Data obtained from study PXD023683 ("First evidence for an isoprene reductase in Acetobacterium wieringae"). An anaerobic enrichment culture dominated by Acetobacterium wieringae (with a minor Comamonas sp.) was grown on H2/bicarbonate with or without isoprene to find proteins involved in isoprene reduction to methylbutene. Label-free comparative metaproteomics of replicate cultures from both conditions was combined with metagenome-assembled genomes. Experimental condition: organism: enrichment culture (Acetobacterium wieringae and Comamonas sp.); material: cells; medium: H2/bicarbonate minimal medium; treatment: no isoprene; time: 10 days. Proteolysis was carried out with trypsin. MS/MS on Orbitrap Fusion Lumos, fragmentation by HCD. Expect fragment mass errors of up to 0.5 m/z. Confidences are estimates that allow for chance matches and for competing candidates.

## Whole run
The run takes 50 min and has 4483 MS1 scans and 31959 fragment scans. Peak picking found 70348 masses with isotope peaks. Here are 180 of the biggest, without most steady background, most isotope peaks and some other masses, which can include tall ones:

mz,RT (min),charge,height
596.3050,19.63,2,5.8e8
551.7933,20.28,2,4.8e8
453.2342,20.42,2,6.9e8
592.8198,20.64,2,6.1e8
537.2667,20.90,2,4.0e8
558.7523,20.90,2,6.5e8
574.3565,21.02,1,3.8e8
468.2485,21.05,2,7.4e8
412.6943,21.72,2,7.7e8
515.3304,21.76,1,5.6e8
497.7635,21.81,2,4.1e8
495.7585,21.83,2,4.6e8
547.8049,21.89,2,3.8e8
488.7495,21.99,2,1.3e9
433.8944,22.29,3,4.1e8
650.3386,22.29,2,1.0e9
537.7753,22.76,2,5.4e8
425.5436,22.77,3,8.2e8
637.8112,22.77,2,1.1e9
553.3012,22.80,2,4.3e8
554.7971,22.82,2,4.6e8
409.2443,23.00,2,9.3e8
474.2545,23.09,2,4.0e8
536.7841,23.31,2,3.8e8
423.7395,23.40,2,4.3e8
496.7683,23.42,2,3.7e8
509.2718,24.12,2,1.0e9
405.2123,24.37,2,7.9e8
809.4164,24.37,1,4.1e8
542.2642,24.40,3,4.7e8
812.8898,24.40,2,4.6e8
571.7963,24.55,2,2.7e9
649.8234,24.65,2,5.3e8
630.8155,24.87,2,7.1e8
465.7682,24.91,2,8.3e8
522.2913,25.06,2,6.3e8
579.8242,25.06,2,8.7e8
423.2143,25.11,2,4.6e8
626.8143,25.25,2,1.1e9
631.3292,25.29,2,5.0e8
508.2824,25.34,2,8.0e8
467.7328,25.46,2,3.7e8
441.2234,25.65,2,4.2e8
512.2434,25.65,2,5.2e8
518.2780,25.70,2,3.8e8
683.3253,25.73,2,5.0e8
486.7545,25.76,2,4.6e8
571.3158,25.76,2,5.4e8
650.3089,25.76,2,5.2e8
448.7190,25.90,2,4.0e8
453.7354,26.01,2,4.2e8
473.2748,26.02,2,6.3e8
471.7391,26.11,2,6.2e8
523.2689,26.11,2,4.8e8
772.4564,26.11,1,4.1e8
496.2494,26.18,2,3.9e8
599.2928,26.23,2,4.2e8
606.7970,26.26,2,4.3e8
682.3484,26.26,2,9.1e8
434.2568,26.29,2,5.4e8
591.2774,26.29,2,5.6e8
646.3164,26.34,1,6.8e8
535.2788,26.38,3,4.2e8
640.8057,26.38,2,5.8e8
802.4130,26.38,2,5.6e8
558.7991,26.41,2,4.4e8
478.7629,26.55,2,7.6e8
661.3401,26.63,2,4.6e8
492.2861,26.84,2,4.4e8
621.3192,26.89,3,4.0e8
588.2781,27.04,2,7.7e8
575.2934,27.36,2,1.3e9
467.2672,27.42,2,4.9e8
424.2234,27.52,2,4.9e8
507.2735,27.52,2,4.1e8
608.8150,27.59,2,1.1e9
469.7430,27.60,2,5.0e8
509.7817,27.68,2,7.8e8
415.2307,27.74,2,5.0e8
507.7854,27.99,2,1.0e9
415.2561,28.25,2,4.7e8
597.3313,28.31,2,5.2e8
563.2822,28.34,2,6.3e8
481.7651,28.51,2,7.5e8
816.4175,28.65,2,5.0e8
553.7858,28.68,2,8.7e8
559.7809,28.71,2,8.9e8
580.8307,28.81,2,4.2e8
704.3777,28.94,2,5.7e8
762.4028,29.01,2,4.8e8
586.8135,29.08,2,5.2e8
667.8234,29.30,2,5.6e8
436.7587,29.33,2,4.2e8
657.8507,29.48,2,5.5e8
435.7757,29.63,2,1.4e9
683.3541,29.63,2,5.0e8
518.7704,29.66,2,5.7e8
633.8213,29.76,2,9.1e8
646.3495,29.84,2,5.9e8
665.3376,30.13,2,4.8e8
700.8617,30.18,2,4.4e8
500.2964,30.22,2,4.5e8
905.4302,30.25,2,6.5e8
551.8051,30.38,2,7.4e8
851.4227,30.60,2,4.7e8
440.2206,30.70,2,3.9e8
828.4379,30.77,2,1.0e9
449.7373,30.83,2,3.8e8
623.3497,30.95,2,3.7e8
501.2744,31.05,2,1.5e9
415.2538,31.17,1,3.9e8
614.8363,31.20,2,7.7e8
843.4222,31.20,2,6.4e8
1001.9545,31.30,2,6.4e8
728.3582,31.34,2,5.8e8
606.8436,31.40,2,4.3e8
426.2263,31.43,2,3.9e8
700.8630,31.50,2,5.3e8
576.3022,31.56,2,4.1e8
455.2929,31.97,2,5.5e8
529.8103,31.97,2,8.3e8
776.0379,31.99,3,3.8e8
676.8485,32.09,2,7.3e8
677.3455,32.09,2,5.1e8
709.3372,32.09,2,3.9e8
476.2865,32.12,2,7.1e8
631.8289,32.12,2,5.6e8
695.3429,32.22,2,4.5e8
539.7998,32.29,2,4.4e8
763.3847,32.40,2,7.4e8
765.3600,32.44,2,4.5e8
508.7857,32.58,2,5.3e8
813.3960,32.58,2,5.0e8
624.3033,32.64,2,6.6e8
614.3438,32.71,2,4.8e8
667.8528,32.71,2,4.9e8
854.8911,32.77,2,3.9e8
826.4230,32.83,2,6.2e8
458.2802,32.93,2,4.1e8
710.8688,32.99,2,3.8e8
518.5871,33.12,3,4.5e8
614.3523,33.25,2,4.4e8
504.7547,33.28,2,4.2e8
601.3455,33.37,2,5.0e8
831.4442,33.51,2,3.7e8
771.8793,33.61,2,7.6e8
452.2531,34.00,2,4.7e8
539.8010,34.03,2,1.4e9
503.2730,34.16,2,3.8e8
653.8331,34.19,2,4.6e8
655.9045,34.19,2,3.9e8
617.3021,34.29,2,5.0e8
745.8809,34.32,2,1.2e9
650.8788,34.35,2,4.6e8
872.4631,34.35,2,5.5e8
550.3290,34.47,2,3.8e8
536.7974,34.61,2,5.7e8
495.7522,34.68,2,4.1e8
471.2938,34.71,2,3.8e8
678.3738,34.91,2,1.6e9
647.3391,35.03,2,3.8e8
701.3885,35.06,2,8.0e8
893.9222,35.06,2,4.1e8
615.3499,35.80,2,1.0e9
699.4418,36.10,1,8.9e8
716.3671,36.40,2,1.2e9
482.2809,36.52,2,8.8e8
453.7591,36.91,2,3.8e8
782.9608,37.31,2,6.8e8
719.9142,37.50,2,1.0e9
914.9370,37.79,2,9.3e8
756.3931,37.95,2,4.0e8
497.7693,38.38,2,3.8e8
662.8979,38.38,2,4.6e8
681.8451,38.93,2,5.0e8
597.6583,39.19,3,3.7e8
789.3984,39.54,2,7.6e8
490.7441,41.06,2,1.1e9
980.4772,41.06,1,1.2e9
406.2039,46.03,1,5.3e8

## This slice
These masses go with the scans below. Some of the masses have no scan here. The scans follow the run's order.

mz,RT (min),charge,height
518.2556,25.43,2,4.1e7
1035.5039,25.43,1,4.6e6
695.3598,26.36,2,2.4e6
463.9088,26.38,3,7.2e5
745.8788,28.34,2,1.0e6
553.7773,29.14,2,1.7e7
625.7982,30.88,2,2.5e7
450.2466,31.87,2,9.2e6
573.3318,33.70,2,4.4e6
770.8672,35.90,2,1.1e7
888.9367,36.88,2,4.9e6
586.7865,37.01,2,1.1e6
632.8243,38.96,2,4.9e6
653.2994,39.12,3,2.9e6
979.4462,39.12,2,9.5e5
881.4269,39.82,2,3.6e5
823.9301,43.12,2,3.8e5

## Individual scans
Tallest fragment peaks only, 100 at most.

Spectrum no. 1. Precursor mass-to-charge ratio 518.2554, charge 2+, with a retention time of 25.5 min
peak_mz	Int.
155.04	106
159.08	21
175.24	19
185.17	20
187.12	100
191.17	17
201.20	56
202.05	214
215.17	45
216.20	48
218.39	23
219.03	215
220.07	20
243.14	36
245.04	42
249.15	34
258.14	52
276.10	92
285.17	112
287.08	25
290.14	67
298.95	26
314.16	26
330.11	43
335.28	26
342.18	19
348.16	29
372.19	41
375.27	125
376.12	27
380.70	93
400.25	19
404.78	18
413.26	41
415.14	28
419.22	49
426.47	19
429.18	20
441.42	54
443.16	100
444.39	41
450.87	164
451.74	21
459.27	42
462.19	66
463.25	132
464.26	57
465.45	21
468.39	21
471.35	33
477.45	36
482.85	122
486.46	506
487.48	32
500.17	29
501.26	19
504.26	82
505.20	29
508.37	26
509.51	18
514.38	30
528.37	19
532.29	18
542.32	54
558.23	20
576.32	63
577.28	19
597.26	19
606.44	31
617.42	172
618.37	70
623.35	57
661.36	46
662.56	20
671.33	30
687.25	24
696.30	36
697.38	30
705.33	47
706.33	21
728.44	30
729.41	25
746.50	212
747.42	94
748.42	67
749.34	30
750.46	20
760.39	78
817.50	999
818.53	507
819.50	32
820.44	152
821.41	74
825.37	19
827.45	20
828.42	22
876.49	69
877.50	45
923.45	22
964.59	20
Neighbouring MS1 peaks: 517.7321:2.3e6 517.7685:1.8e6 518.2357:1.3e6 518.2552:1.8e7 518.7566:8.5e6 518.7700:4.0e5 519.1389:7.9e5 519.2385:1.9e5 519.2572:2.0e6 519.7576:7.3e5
Ion assignments: y2+ (276.10) | y3+ (375.27) | y4+ (504.26) | y5+ (617.42) | y6+ (746.50) | y7+ (817.50) | y8+ (964.59) | y8++ (482.85) | b2+ (219.03) | b3+ (290.14) | b4+ (419.22) | b5+ (532.29) | b6+ (661.36) | b7+ (760.39) | y2-H2O+ (258.14) | y6-H2O+ (728.44) | b2-NH3+ (202.05) | y3+ iso1 (376.12) | y4+ iso1 (505.20) | y5+ iso1 (618.37) | y6+ iso1 (747.42) | y7+ iso1 (818.53)
Potential peptides: {"AM(+15.99)AEIEVEK": "confident"}

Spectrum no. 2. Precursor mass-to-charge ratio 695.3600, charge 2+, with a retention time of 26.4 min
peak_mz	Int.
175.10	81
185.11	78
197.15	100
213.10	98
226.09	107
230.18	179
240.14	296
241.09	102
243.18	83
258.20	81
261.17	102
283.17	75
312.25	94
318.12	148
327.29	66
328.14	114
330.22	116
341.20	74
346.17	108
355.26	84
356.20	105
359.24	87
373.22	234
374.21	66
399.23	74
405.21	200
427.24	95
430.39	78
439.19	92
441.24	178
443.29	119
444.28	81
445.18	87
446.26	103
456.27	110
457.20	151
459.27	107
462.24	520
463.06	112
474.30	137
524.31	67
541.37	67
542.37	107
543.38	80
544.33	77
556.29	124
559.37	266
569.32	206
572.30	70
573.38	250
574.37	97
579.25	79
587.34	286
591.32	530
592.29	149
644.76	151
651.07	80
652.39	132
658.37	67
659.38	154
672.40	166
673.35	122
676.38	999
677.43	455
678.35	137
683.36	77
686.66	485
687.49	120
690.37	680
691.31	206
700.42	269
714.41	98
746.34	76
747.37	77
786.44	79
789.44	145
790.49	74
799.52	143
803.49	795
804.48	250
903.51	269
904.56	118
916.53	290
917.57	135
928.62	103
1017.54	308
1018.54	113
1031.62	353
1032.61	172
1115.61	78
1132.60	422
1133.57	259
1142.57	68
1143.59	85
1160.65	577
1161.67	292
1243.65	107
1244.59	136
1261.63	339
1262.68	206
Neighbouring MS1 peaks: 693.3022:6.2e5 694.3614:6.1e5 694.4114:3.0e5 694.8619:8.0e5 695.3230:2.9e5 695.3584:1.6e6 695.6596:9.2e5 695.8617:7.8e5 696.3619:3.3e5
Ion assignments: y2+ (261.17) | y3+ (318.12) | y4+ (405.21) | y5+ (462.24) | y6+ (591.32) | y7+ (690.37) | y8+ (803.49) | y9+ (916.53) | y10+ (1017.54) | y11+ (1132.60) | y12+ (1261.63) | b2+ (258.20) | b3+ (373.22) | b4+ (474.30) | b5+ (587.34) | b6+ (700.42) | b7+ (799.52) | b8+ (928.62) | b12+ (1243.65) | y2-H2O+ (243.18) | y5-NH3+ (445.18) | y8-NH3+ (786.44) | y11-NH3+ (1115.61) | y12-NH3+ (1244.59) | b2-H2O+ (240.14) | b3-H2O+ (355.26) | b3-NH3+ (356.20) | b4-H2O+ (456.27) | b4-NH3+ (457.20) | b5-H2O+ (569.32) | b6-NH3+ (683.36) | a2+ (230.18) | a4+ (446.26) | a5+ (559.37) | y7-H2O+ or a6+ (672.40) | precursor-H2O++ (686.66) | b3+ iso1 (374.21) | y5+ iso1 (463.06) | y6+ iso1 (592.29) | y7+ iso1 (691.31) | y8+ iso1 (804.48) | y9+ iso1 (917.57) | y10+ iso1 (1018.54) | y11+ iso1 (1133.57) | y12+ iso1 (1262.68)
Potential peptides: {"KEDTIIVEGSGNK": "fairly confident"}

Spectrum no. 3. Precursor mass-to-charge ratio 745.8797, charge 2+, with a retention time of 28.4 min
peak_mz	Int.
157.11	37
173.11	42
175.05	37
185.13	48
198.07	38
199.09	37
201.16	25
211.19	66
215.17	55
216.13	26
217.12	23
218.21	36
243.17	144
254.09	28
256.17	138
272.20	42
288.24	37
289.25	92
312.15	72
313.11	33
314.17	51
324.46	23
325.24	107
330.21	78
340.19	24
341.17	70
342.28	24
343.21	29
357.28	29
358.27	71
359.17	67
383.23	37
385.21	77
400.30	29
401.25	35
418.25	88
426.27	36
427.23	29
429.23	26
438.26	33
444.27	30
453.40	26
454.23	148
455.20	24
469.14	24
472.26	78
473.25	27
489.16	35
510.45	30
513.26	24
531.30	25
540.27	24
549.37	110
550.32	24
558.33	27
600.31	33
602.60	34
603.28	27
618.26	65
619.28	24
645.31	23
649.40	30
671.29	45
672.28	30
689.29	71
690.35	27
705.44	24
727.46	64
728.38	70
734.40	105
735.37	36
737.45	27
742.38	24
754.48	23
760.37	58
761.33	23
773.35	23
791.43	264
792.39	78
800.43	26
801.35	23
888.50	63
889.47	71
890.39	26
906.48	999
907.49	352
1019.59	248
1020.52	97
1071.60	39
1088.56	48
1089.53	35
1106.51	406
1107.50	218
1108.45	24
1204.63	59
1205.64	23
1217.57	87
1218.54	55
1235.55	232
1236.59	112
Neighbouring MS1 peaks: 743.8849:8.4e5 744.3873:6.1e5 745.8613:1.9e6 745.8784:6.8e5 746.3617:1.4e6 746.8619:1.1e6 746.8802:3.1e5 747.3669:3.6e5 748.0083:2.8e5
Ion assignments: nothing assigned
Potential peptides: no peptide assigned

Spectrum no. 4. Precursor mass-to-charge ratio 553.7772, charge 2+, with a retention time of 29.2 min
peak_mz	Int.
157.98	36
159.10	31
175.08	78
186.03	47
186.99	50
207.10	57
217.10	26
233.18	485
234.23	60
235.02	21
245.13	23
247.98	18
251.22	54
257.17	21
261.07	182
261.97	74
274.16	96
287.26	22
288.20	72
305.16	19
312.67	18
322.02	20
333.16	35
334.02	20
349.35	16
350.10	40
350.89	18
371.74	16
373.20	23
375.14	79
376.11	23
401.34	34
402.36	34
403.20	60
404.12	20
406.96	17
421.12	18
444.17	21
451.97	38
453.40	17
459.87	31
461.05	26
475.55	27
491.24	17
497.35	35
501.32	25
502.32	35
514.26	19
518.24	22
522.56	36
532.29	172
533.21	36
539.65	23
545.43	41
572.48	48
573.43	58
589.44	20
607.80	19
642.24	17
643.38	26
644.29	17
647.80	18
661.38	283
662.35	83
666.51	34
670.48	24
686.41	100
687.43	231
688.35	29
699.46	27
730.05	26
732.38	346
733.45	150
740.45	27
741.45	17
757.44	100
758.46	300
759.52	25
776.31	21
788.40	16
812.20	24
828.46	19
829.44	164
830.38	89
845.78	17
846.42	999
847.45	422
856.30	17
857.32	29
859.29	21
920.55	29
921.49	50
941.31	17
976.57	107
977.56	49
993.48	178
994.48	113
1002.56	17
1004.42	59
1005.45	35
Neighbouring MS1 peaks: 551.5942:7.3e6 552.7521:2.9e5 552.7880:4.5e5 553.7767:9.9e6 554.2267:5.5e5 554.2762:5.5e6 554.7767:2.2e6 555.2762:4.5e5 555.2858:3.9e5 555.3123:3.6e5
Ion assignments: y1+ (175.08) | y2+ (274.16) | y3+ (403.20) | y4+ (532.29) | y5+ (661.38) | y6+ (732.38) | y7+ (846.42) | y8+ (993.48) | b2+ (261.07) | b3+ (375.14) | y2-NH3+ (257.17) | y5-H2O+ (643.38) | y7-NH3+ (829.44) | b6-H2O+ (686.41) | b6-NH3+ (687.43) | a2+ (233.18) | b3+ iso1 (376.11) | y3+ iso1 (404.12) | y4+ iso1 (533.21) | y5+ iso1 (662.35) | b6-NH3+ iso1 (688.35) | y6+ iso1 (733.45) | y7-NH3+ iso1 (830.38) | y7+ iso1 (847.45) | y8+ iso1 (994.48)
Potential peptides: {"LFNAEEEVR": "confident"}

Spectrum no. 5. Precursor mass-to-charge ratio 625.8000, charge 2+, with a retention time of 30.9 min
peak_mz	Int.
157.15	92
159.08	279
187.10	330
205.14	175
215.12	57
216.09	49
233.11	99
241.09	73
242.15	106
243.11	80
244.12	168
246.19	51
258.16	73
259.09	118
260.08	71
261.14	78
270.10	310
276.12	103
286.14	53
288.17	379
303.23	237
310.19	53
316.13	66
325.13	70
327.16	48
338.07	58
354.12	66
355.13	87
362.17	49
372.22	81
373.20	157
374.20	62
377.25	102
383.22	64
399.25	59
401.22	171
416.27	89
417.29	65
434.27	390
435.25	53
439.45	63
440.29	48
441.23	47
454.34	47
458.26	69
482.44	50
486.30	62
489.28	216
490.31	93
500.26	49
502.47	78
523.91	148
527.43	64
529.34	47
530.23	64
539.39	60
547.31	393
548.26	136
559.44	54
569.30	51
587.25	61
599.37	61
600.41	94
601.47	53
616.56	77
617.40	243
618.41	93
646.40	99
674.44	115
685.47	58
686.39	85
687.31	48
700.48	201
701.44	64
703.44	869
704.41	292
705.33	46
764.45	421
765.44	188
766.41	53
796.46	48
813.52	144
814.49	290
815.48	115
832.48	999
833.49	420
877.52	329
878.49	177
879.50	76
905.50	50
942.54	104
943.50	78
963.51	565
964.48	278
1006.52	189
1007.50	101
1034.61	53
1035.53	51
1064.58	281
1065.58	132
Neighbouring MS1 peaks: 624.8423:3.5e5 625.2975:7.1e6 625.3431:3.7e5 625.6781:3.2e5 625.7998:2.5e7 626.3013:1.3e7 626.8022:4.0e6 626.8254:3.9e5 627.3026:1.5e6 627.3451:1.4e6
Ion assignments: y2+ (276.12) | y3+ (377.25) | y4+ (434.27) | y5+ (547.31) | y6+ (646.40) | y7+ (703.44) | y8+ (832.48) | y9+ (963.51) | y10+ (1064.58) | b2+ (187.10) | b3+ (288.17) | b5+ (548.26) | y2-H2O+ (258.16) | y4-H2O+ (416.27) | y5-H2O+ (529.34) | y7-H2O+ (685.47) | y8-H2O+ (814.49) | b3-H2O+ (270.10) | b4-H2O+ (401.22) | b5-H2O+ (530.23) | b6-H2O+ (587.25) | a2+ (159.08) | y7-NH3+ or b7-H2O+ (686.39) | y4+ iso1 (435.25) | y8+ iso1 (833.49) | y9+ iso1 (964.48) | y10+ iso1 (1065.58)
Potential peptides: {"DATMEGVLGTEK": "confident"}

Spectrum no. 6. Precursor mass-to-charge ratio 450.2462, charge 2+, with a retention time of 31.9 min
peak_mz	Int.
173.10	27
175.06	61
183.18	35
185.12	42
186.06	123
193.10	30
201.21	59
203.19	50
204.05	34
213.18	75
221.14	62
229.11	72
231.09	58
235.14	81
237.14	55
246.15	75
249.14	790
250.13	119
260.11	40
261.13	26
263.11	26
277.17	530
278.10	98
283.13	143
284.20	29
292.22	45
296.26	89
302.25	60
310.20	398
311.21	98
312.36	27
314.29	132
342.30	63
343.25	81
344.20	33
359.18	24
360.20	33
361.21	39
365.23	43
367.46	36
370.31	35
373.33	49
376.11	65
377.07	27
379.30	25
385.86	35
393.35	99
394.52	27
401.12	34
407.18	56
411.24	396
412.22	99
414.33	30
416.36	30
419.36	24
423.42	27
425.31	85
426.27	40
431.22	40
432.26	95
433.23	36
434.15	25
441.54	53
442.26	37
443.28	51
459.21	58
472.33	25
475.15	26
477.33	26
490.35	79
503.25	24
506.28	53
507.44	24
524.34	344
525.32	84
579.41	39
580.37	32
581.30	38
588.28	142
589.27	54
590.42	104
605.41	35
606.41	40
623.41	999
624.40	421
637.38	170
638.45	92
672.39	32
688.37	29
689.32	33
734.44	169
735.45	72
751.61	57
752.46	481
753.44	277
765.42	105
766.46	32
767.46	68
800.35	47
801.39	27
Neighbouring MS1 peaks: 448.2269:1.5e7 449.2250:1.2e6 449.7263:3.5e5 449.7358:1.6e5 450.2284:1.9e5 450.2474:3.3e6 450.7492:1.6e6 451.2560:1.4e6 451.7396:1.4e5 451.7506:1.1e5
Ion assignments: y2+ (310.20) | y3+ (411.24) | y4+ (524.34) | y5+ (623.41) | y6+ (752.46) | b2+ (277.17) | b5+ (590.42) | b6+ (753.44) | y2-H2O+ (292.22) | y3-H2O+ (393.35) | y4-H2O+ (506.28) | y5-H2O+ (605.41) | y5-NH3+ (606.41) | y6-H2O+ (734.44) | a2+ (249.14) | y3-H2O+ iso1 (394.52) | y3+ iso1 (412.22) | y4-H2O+ iso1 (507.44) | y4+ iso1 (525.32) | y5+ iso1 (624.40)
Potential peptides: {"FEVLTYK": "confident"}

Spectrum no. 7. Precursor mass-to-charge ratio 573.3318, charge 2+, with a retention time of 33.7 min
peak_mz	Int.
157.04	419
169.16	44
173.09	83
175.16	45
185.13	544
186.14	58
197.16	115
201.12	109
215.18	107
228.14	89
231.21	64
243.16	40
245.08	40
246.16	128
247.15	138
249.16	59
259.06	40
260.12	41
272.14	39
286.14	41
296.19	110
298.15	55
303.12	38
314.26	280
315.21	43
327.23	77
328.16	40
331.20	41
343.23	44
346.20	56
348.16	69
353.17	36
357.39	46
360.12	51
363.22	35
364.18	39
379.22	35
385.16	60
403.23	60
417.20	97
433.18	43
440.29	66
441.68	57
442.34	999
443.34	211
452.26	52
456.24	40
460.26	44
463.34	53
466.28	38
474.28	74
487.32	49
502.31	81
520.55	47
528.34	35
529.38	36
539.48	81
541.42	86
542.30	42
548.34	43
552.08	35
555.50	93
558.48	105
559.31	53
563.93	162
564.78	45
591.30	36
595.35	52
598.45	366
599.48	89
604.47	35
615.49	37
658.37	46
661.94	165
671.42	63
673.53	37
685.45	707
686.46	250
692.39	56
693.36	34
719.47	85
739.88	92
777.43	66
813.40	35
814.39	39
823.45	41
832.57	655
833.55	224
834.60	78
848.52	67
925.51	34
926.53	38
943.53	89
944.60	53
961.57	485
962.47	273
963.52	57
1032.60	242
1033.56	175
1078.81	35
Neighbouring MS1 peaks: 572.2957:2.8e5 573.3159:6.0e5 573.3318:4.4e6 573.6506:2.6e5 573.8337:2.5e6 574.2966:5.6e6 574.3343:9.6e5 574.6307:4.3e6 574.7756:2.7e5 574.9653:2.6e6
Ion assignments: y2+ (246.16) | y4+ (442.34) | y5+ (541.42) | y6+ (598.45) | y7+ (685.45) | y8+ (832.57) | y9+ (961.57) | y10+ (1032.60) | b2+ (185.13) | b3+ (314.26) | b5+ (548.34) | y2-H2O+ (228.14) | y3-H2O+ (327.23) | y9-H2O+ (943.53) | b3-H2O+ (296.19) | a2+ (157.04) | a3+ (286.14) | a4+ (433.18) | y6+ iso1 (599.48) | y7+ iso1 (686.46) | y8+ iso1 (833.55) | y9+ iso1 (962.47) | y10+ iso1 (1033.56)
Potential peptides: {"LAEFSGVPVVK": "confident"}

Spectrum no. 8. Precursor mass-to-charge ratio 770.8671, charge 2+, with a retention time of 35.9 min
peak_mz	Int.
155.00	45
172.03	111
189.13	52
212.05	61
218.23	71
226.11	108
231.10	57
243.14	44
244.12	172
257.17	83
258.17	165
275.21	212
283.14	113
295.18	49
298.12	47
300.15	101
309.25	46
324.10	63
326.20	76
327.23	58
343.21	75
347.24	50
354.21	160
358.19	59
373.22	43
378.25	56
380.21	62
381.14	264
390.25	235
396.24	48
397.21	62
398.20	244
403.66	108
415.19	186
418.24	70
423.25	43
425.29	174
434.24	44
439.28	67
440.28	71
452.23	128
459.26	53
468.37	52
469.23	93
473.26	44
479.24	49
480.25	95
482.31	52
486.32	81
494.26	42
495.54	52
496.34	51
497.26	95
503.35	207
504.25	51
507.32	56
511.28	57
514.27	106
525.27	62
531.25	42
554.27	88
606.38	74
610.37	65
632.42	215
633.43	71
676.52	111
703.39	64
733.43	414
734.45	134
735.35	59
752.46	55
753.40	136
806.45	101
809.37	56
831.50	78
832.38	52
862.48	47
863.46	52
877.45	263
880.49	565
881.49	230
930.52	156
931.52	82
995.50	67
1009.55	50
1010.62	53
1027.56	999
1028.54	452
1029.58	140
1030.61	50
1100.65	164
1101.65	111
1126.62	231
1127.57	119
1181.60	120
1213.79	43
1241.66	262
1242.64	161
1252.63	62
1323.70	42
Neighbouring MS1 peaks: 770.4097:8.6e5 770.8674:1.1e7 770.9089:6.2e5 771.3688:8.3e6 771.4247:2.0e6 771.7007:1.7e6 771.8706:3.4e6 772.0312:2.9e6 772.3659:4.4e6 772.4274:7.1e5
Ion assignments: y2+ (275.21) | y3+ (390.25) | y4+ (503.35) | y5+ (632.42) | y6+ (733.43) | y7+ (880.49) | y8+ (1027.56) | y9+ (1126.62) | y10+ (1241.66) | b2+ (172.03) | b3+ (300.15) | b4+ (415.19) | b5+ (514.27) | y2-H2O+ (257.17) | y2-NH3+ (258.17) | y3-NH3+ (373.22) | y7-H2O+ (862.48) | y7-NH3+ (863.46) | y8-H2O+ (1009.55) | y11-H2O++ (676.52) | b2-NH3+ (155.00) | b3-NH3+ (283.14) | b4-H2O+ (397.21) | b4-NH3+ (398.20) | b5-NH3+ (497.26) | a5+ or y4-NH3+ (486.32) | y4+ iso1 (504.25) | y6+ iso1 (734.45) | y7+ iso1 (881.49) | y8+ iso1 (1028.54) | y9+ iso1 (1127.57) | y10+ iso1 (1242.64)
Potential peptides: {"GNQDVFFTELDQK": "confident"}

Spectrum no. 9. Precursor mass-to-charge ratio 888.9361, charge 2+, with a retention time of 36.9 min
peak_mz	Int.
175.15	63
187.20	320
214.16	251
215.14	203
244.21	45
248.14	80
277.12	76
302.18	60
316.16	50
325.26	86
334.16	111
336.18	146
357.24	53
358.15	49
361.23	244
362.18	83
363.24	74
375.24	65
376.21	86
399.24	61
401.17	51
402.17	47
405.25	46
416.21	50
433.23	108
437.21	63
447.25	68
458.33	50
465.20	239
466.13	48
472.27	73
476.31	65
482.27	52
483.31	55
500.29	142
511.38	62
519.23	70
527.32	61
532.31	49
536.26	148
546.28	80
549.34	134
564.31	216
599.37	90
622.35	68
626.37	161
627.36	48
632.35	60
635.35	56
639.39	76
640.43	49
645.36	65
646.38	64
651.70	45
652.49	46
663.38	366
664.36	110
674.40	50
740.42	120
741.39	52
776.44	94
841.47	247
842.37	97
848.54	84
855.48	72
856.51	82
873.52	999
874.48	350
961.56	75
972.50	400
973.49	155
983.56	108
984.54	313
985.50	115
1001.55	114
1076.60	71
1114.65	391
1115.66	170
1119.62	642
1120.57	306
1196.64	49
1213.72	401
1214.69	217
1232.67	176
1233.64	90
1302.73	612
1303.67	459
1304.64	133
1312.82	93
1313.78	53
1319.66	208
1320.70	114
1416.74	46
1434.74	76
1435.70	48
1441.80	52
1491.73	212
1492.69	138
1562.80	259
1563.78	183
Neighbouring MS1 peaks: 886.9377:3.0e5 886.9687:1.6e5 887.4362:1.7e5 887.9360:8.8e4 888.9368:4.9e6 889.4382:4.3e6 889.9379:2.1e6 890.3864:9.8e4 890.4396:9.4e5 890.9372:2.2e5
Ion assignments: y2+ (248.14) | y3+ (363.24) | y4+ (549.34) | y7+ (873.52) | y9+ (1114.65) | y10+ (1213.72) | y11+ (1312.82) | y12+ (1441.80) | b3+ (336.18) | b4+ (465.20) | b5+ (564.31) | y4-NH3+ (532.31) | y7-H2O+ (855.48) | y7-NH3+ (856.51) | y10-NH3+ (1196.64) | b4-H2O+ (447.25) | b5-H2O+ (546.28) | a4+ (437.21) | a5+ (536.26) | a6+ (635.35) | y5+ or b6+ (663.38) | y6+ or b7+ (776.44) | b9-H2O+ or y8-H2O+ (983.56) | b9-NH3+ or y8-NH3+ (984.54) | y8+ or b9+ (1001.55) | b4+ iso1 (466.13) | y7+ iso1 (874.48) | y9+ iso1 (1115.66) | y10+ iso1 (1214.69) | y11+ iso1 (1313.78)
Potential peptides: {"MGM(+15.99)EVVLQPINWDTK": "tentative", "M(+15.99)GMEVVLQPINWDTK": "tentative"}

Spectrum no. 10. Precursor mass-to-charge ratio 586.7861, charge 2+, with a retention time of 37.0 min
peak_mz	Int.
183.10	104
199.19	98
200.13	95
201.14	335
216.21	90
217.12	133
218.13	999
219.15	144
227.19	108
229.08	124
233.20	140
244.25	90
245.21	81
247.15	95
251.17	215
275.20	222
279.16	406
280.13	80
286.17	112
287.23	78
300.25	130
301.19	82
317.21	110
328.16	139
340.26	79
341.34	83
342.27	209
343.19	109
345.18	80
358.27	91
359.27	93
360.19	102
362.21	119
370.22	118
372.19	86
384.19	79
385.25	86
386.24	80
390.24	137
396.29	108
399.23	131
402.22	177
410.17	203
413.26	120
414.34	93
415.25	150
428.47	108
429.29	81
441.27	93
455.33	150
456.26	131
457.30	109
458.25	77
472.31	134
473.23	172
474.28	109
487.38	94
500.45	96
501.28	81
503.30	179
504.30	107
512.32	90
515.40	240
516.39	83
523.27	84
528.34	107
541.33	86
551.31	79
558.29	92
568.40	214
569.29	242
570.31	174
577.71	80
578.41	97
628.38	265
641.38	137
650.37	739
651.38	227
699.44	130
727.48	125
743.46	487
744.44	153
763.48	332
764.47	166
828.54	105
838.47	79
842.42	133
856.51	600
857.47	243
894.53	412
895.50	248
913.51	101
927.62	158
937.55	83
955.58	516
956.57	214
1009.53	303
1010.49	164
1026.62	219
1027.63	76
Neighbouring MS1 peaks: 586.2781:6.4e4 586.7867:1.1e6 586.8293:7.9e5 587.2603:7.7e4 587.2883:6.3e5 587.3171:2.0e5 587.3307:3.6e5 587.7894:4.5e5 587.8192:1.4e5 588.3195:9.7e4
Ion assignments: y2+ (218.13) | y3+ (275.20) | y4+ (390.24) | y5+ (503.30) | y6+ (650.37) | y7+ (763.48) | y8+ (894.53) | y9+ (1009.53) | b2+ (279.16) | b3+ (410.17) | b4+ (523.27) | b8+ (955.58) | y2-NH3+ (201.14) | y4-H2O+ (372.19) | a2+ (251.17) | precursor-H2O++ (577.71) | y6+ iso1 (651.38) | y7+ iso1 (764.47) | y8+ iso1 (895.50) | b8+ iso1 (956.57) | y9+ iso1 (1010.49)
Potential peptides: {"YDMIFLDGAK": "confident"}

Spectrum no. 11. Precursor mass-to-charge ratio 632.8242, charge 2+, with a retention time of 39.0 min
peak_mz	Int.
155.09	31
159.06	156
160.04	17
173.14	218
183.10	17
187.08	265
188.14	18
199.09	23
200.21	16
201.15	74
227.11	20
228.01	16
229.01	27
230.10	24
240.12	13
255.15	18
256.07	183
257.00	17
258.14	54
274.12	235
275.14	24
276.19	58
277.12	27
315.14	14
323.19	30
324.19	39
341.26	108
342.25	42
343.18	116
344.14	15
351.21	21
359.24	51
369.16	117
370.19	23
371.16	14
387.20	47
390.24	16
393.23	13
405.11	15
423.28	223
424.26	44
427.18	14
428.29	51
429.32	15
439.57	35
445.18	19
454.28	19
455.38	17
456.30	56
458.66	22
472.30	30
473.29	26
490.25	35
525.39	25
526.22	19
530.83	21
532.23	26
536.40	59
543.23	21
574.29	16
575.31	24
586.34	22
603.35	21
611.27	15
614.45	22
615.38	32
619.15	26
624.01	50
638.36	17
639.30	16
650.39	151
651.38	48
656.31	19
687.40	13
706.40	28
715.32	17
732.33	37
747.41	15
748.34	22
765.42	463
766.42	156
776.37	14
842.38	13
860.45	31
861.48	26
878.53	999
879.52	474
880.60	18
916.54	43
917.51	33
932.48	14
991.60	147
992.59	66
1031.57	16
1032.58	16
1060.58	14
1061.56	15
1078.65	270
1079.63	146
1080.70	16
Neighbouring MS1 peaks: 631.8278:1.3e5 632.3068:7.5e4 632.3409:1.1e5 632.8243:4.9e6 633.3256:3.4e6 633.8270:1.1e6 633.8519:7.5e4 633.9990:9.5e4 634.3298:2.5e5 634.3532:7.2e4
Ion assignments: y2+ (276.19) | y3+ (423.28) | y4+ (536.40) | y5+ (650.39) | y6+ (765.42) | y7+ (878.53) | y8+ (991.60) | y9+ (1078.65) | b2+ (187.08) | b3+ (274.12) | b4+ (387.20) | b6+ (615.38) | y2-H2O+ (258.14) | y6-NH3+ (748.34) | y7-H2O+ (860.45) | b3-H2O+ (256.07) | b4-H2O+ (369.16) | a2+ (159.06) | a4+ (359.24) | a5+ (472.30) | y3+ iso1 (424.26) | y5+ iso1 (651.38) | y6+ iso1 (766.42) | y7+ iso1 (879.52) | y8+ iso1 (992.59) | y9+ iso1 (1079.63)
Potential peptides: {"GESILDNIFEK": "confident"}

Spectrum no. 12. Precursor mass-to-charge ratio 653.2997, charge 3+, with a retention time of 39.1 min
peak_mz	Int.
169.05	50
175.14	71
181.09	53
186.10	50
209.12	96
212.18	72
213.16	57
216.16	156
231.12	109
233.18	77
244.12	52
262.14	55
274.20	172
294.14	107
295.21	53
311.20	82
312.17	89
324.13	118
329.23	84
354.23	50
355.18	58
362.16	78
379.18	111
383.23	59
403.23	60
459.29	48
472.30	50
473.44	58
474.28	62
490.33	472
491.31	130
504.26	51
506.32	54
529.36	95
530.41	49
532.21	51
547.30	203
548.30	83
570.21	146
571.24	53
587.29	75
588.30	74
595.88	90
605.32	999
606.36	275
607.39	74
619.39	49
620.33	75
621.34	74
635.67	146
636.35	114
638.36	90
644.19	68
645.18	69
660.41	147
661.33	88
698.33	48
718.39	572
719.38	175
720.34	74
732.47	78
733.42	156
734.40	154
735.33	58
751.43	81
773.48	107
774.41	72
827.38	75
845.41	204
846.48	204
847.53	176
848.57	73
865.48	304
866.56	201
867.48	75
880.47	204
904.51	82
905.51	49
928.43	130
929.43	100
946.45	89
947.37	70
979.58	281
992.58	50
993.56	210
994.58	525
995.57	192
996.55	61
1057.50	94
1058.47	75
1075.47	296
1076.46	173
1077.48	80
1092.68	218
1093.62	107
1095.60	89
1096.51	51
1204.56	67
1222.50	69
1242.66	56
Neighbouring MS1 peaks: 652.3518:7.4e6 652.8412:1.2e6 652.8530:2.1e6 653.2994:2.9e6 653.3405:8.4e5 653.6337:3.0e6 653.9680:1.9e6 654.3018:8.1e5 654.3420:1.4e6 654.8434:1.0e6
Ion assignments: y1+ (175.14) | y2+ (274.20) | y3+ (403.23) | y4+ (490.33) | y5+ (605.32) | y6+ (718.39) | y7+ (865.48) | y8+ (994.58) | y9+ (1095.60) | y10+ (1242.66) | b9++ (547.30) | y4-H2O+ (472.30) | y5-H2O+ (587.29) | b2-H2O+ (209.12) | b3-H2O+ (324.13) | b5-H2O+ (570.21) | b6-H2O+ (698.33) | b7-H2O+ (845.41) | b8-H2O+ (946.45) | b9-H2O+ (1075.47) | b10-H2O+ (1222.50) | y4+ iso1 (491.31) | b5-H2O+ iso1 (571.24) | y5+ iso1 (606.36) | y6+ iso1 (719.38) | y8+ iso1 (995.57) | b9-H2O+ iso1 (1076.46) | y9+ iso1 (1096.51)
Potential peptides: {"EPDMDKFTEFLDSEVR": "confident"}

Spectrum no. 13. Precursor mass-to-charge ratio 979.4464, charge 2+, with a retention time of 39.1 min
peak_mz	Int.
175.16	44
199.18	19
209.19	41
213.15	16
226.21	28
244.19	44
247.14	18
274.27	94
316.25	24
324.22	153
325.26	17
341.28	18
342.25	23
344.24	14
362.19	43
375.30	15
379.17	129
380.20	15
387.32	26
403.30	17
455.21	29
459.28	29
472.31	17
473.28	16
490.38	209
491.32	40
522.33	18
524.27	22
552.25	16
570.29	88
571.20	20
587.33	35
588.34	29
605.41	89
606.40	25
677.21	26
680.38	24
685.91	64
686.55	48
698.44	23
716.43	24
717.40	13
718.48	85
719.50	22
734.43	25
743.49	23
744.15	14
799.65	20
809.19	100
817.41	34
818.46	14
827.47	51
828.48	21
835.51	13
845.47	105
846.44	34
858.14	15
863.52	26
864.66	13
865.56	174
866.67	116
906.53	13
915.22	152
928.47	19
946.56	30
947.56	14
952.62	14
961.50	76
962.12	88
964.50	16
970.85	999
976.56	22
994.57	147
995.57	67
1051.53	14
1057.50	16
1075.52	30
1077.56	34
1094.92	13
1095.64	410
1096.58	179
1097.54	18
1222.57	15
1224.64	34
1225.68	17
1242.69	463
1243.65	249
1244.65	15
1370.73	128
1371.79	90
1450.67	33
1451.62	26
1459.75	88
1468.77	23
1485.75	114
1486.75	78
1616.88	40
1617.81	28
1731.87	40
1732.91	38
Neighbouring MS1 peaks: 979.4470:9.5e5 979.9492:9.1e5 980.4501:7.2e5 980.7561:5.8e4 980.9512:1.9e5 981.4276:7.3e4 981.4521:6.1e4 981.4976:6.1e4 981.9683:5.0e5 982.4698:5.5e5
The same neutral mass as scan 12, at another charge and at about the same time. Shared peaks include scan 12's y3+, y4+, y5+, y6+, y7+, y8+, y9+ and y10+.
Ion assignments: y1+ (175.16) | y2+ (274.27) | y3+ (403.30) | y4+ (490.38) | y5+ (605.41) | y6+ (718.48) | y7+ (865.56) | y8+ (994.57) | y9+ (1095.64) | y10+ (1242.69) | y11+ (1370.73) | y11++ (685.91) | y12+ (1485.75) | y12++ (743.49) | y13+ (1616.88) | y13++ (809.19) | y14+ (1731.87) | y15++ (915.22) | b3+ (342.25) | b6+ (716.43) | b7+ (863.52) | b8+ (964.50) | y5-H2O+ (587.33) | y8-H2O+ (976.56) | y9-H2O+ (1077.56) | y10-H2O+ (1224.64) | b2-H2O+ (209.19) | b3-H2O+ (324.22) | b4-H2O+ (455.21) | b5-H2O+ (570.29) | b6-H2O+ (698.44) | b7-H2O+ (845.47) | b8-H2O+ (946.56) | b9-H2O+ (1075.52) | b10-H2O+ (1222.57) | b12-H2O+ (1450.67) | precursor-H2O++ (970.85) | y4+ iso1 (491.32) | b5-H2O+ iso1 (571.20) | y5+ iso1 (606.40) | b6+ iso1 (717.40) | y6+ iso1 (719.50) | b7+ iso1 (864.66) | y8+ iso1 (995.57) | y9+ iso1 (1096.58) | y10+ iso1 (1243.65) | y11+ iso1 (1371.79) | y12+ iso1 (1486.75) | y13+ iso1 (1617.81) | y14+ iso1 (1732.91)
Potential peptides: {"EPDMDKFTEFLDSEVR": "confident"}

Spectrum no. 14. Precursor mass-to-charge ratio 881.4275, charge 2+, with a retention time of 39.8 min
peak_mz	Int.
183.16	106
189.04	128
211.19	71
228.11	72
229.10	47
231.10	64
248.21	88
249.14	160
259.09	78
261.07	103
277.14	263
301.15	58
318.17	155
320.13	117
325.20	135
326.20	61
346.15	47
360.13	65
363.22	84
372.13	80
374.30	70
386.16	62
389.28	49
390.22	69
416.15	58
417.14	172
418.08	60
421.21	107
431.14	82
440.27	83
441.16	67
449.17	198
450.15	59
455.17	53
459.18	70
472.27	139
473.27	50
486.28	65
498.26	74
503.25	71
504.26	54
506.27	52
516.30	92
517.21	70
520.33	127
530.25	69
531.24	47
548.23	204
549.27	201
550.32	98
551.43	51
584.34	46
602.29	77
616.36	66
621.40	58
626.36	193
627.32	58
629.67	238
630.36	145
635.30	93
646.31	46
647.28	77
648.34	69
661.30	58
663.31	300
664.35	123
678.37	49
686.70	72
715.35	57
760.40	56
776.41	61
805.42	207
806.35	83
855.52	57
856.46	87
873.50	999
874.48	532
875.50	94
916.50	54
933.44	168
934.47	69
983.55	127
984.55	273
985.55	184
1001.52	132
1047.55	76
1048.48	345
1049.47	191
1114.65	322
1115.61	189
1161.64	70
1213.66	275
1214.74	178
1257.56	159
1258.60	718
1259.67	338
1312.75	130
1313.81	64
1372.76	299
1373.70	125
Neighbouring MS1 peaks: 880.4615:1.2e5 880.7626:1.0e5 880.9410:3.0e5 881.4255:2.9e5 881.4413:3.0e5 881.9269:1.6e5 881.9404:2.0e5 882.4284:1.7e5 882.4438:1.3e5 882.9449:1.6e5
Ion assignments: y2+ (248.21) | y3+ (363.22) | y4+ (549.27) | y5+ (663.31) | y6+ (776.41) | y7+ (873.50) | y8+ (1001.52) | y9+ (1114.65) | y10+ (1213.66) | y11+ (1312.75) | b2+ (189.04) | b3+ (320.13) | b4+ (449.17) | b5+ (548.23) | b6+ (647.28) | b7+ (760.40) | b9+ (985.55) | y2-NH3+ (231.10) | y3-NH3+ (346.15) | y5-NH3+ (646.31) | y7-H2O+ (855.52) | y7-NH3+ (856.46) | y8-H2O+ (983.55) | b4-H2O+ (431.14) | b5-H2O+ (530.25) | a4+ (421.21) | a5+ (520.33) | b4+ iso1 (450.15) | y4+ iso1 (550.32) | y5+ iso1 (664.35) | y7+ iso1 (874.48) | y9+ iso1 (1115.61) | y10+ iso1 (1214.74) | y11+ iso1 (1313.81)
Potential peptides: {"MGMEVVLQPINWDTK as its M+1 isotope": "leaning", "MGMEVVLQ(+0.98)PINWDTK": "doubtful"}

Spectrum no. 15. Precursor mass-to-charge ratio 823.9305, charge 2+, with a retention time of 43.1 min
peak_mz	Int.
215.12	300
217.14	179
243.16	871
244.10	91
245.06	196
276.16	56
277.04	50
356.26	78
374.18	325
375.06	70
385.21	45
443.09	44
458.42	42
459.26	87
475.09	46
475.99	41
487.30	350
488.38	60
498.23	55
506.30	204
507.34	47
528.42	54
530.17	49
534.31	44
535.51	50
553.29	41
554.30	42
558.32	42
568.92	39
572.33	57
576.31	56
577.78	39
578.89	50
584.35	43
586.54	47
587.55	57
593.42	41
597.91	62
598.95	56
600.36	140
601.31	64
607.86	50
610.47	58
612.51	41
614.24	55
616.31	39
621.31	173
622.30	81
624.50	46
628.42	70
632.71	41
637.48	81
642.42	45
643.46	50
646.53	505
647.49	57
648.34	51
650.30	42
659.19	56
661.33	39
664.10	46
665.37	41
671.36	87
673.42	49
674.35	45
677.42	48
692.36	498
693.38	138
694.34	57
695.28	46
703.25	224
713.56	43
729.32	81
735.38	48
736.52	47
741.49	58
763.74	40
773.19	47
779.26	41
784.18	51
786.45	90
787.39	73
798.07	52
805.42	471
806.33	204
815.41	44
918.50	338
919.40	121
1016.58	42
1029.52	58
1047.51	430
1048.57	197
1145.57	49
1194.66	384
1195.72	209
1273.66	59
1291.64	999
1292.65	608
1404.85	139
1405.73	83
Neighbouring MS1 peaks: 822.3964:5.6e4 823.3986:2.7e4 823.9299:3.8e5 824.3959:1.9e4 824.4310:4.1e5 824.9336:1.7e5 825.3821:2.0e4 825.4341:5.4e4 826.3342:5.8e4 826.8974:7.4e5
Ion assignments: y2+ (276.16) | y4+ (506.30) | y5+ (621.31) | y6+ (692.36) | y7+ (805.42) | y8+ (918.50) | y9+ (1047.51) | y10+ (1194.66) | y11+ (1291.64) | y11++ (646.53) | y12+ (1404.85) | y12++ (703.25) | b2+ (243.16) | b3+ (356.26) | b5+ (600.36) | b6+ (729.32) | y9-H2O+ (1029.52) | y11-H2O+ (1273.66) | y11-H2O++ (637.48) | a2+ (215.12) | a5+ (572.33) | y4+ iso1 (507.34) | b5+ iso1 (601.31) | y5+ iso1 (622.30) | y6+ iso1 (693.38) | y7+ iso1 (806.33) | y8+ iso1 (919.40) | y9+ iso1 (1048.57) | y10+ iso1 (1195.72) | y11+ iso1 (1292.65) | y12+ iso1 (1405.73)
Potential peptides: {"LELPFELIADTEEK": "confident"}

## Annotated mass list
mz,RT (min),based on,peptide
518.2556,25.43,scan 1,AM(+15.99)AEIEVEK
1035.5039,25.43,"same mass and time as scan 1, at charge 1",AM(+15.99)AEIEVEK
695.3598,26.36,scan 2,KEDTIIVEGSGNK
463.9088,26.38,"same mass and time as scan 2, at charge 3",KEDTIIVEGSGNK
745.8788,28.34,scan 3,unknown
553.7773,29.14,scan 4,LFNAEEEVR
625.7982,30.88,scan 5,DATMEGVLGTEK
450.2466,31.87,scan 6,FEVLTYK
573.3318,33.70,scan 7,LAEFSGVPVVK
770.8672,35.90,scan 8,GNQDVFFTELDQK
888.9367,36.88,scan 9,MGM(+15.99)EVVLQPINWDTK (site uncertain)
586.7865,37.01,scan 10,YDMIFLDGAK
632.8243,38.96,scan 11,GESILDNIFEK
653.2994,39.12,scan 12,EPDMDKFTEFLDSEVR
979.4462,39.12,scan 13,EPDMDKFTEFLDSEVR
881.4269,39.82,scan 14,MGMEVVLQPINWDTK as its M+1 isotope (uncertain)
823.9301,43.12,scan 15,LELPFELIADTEEK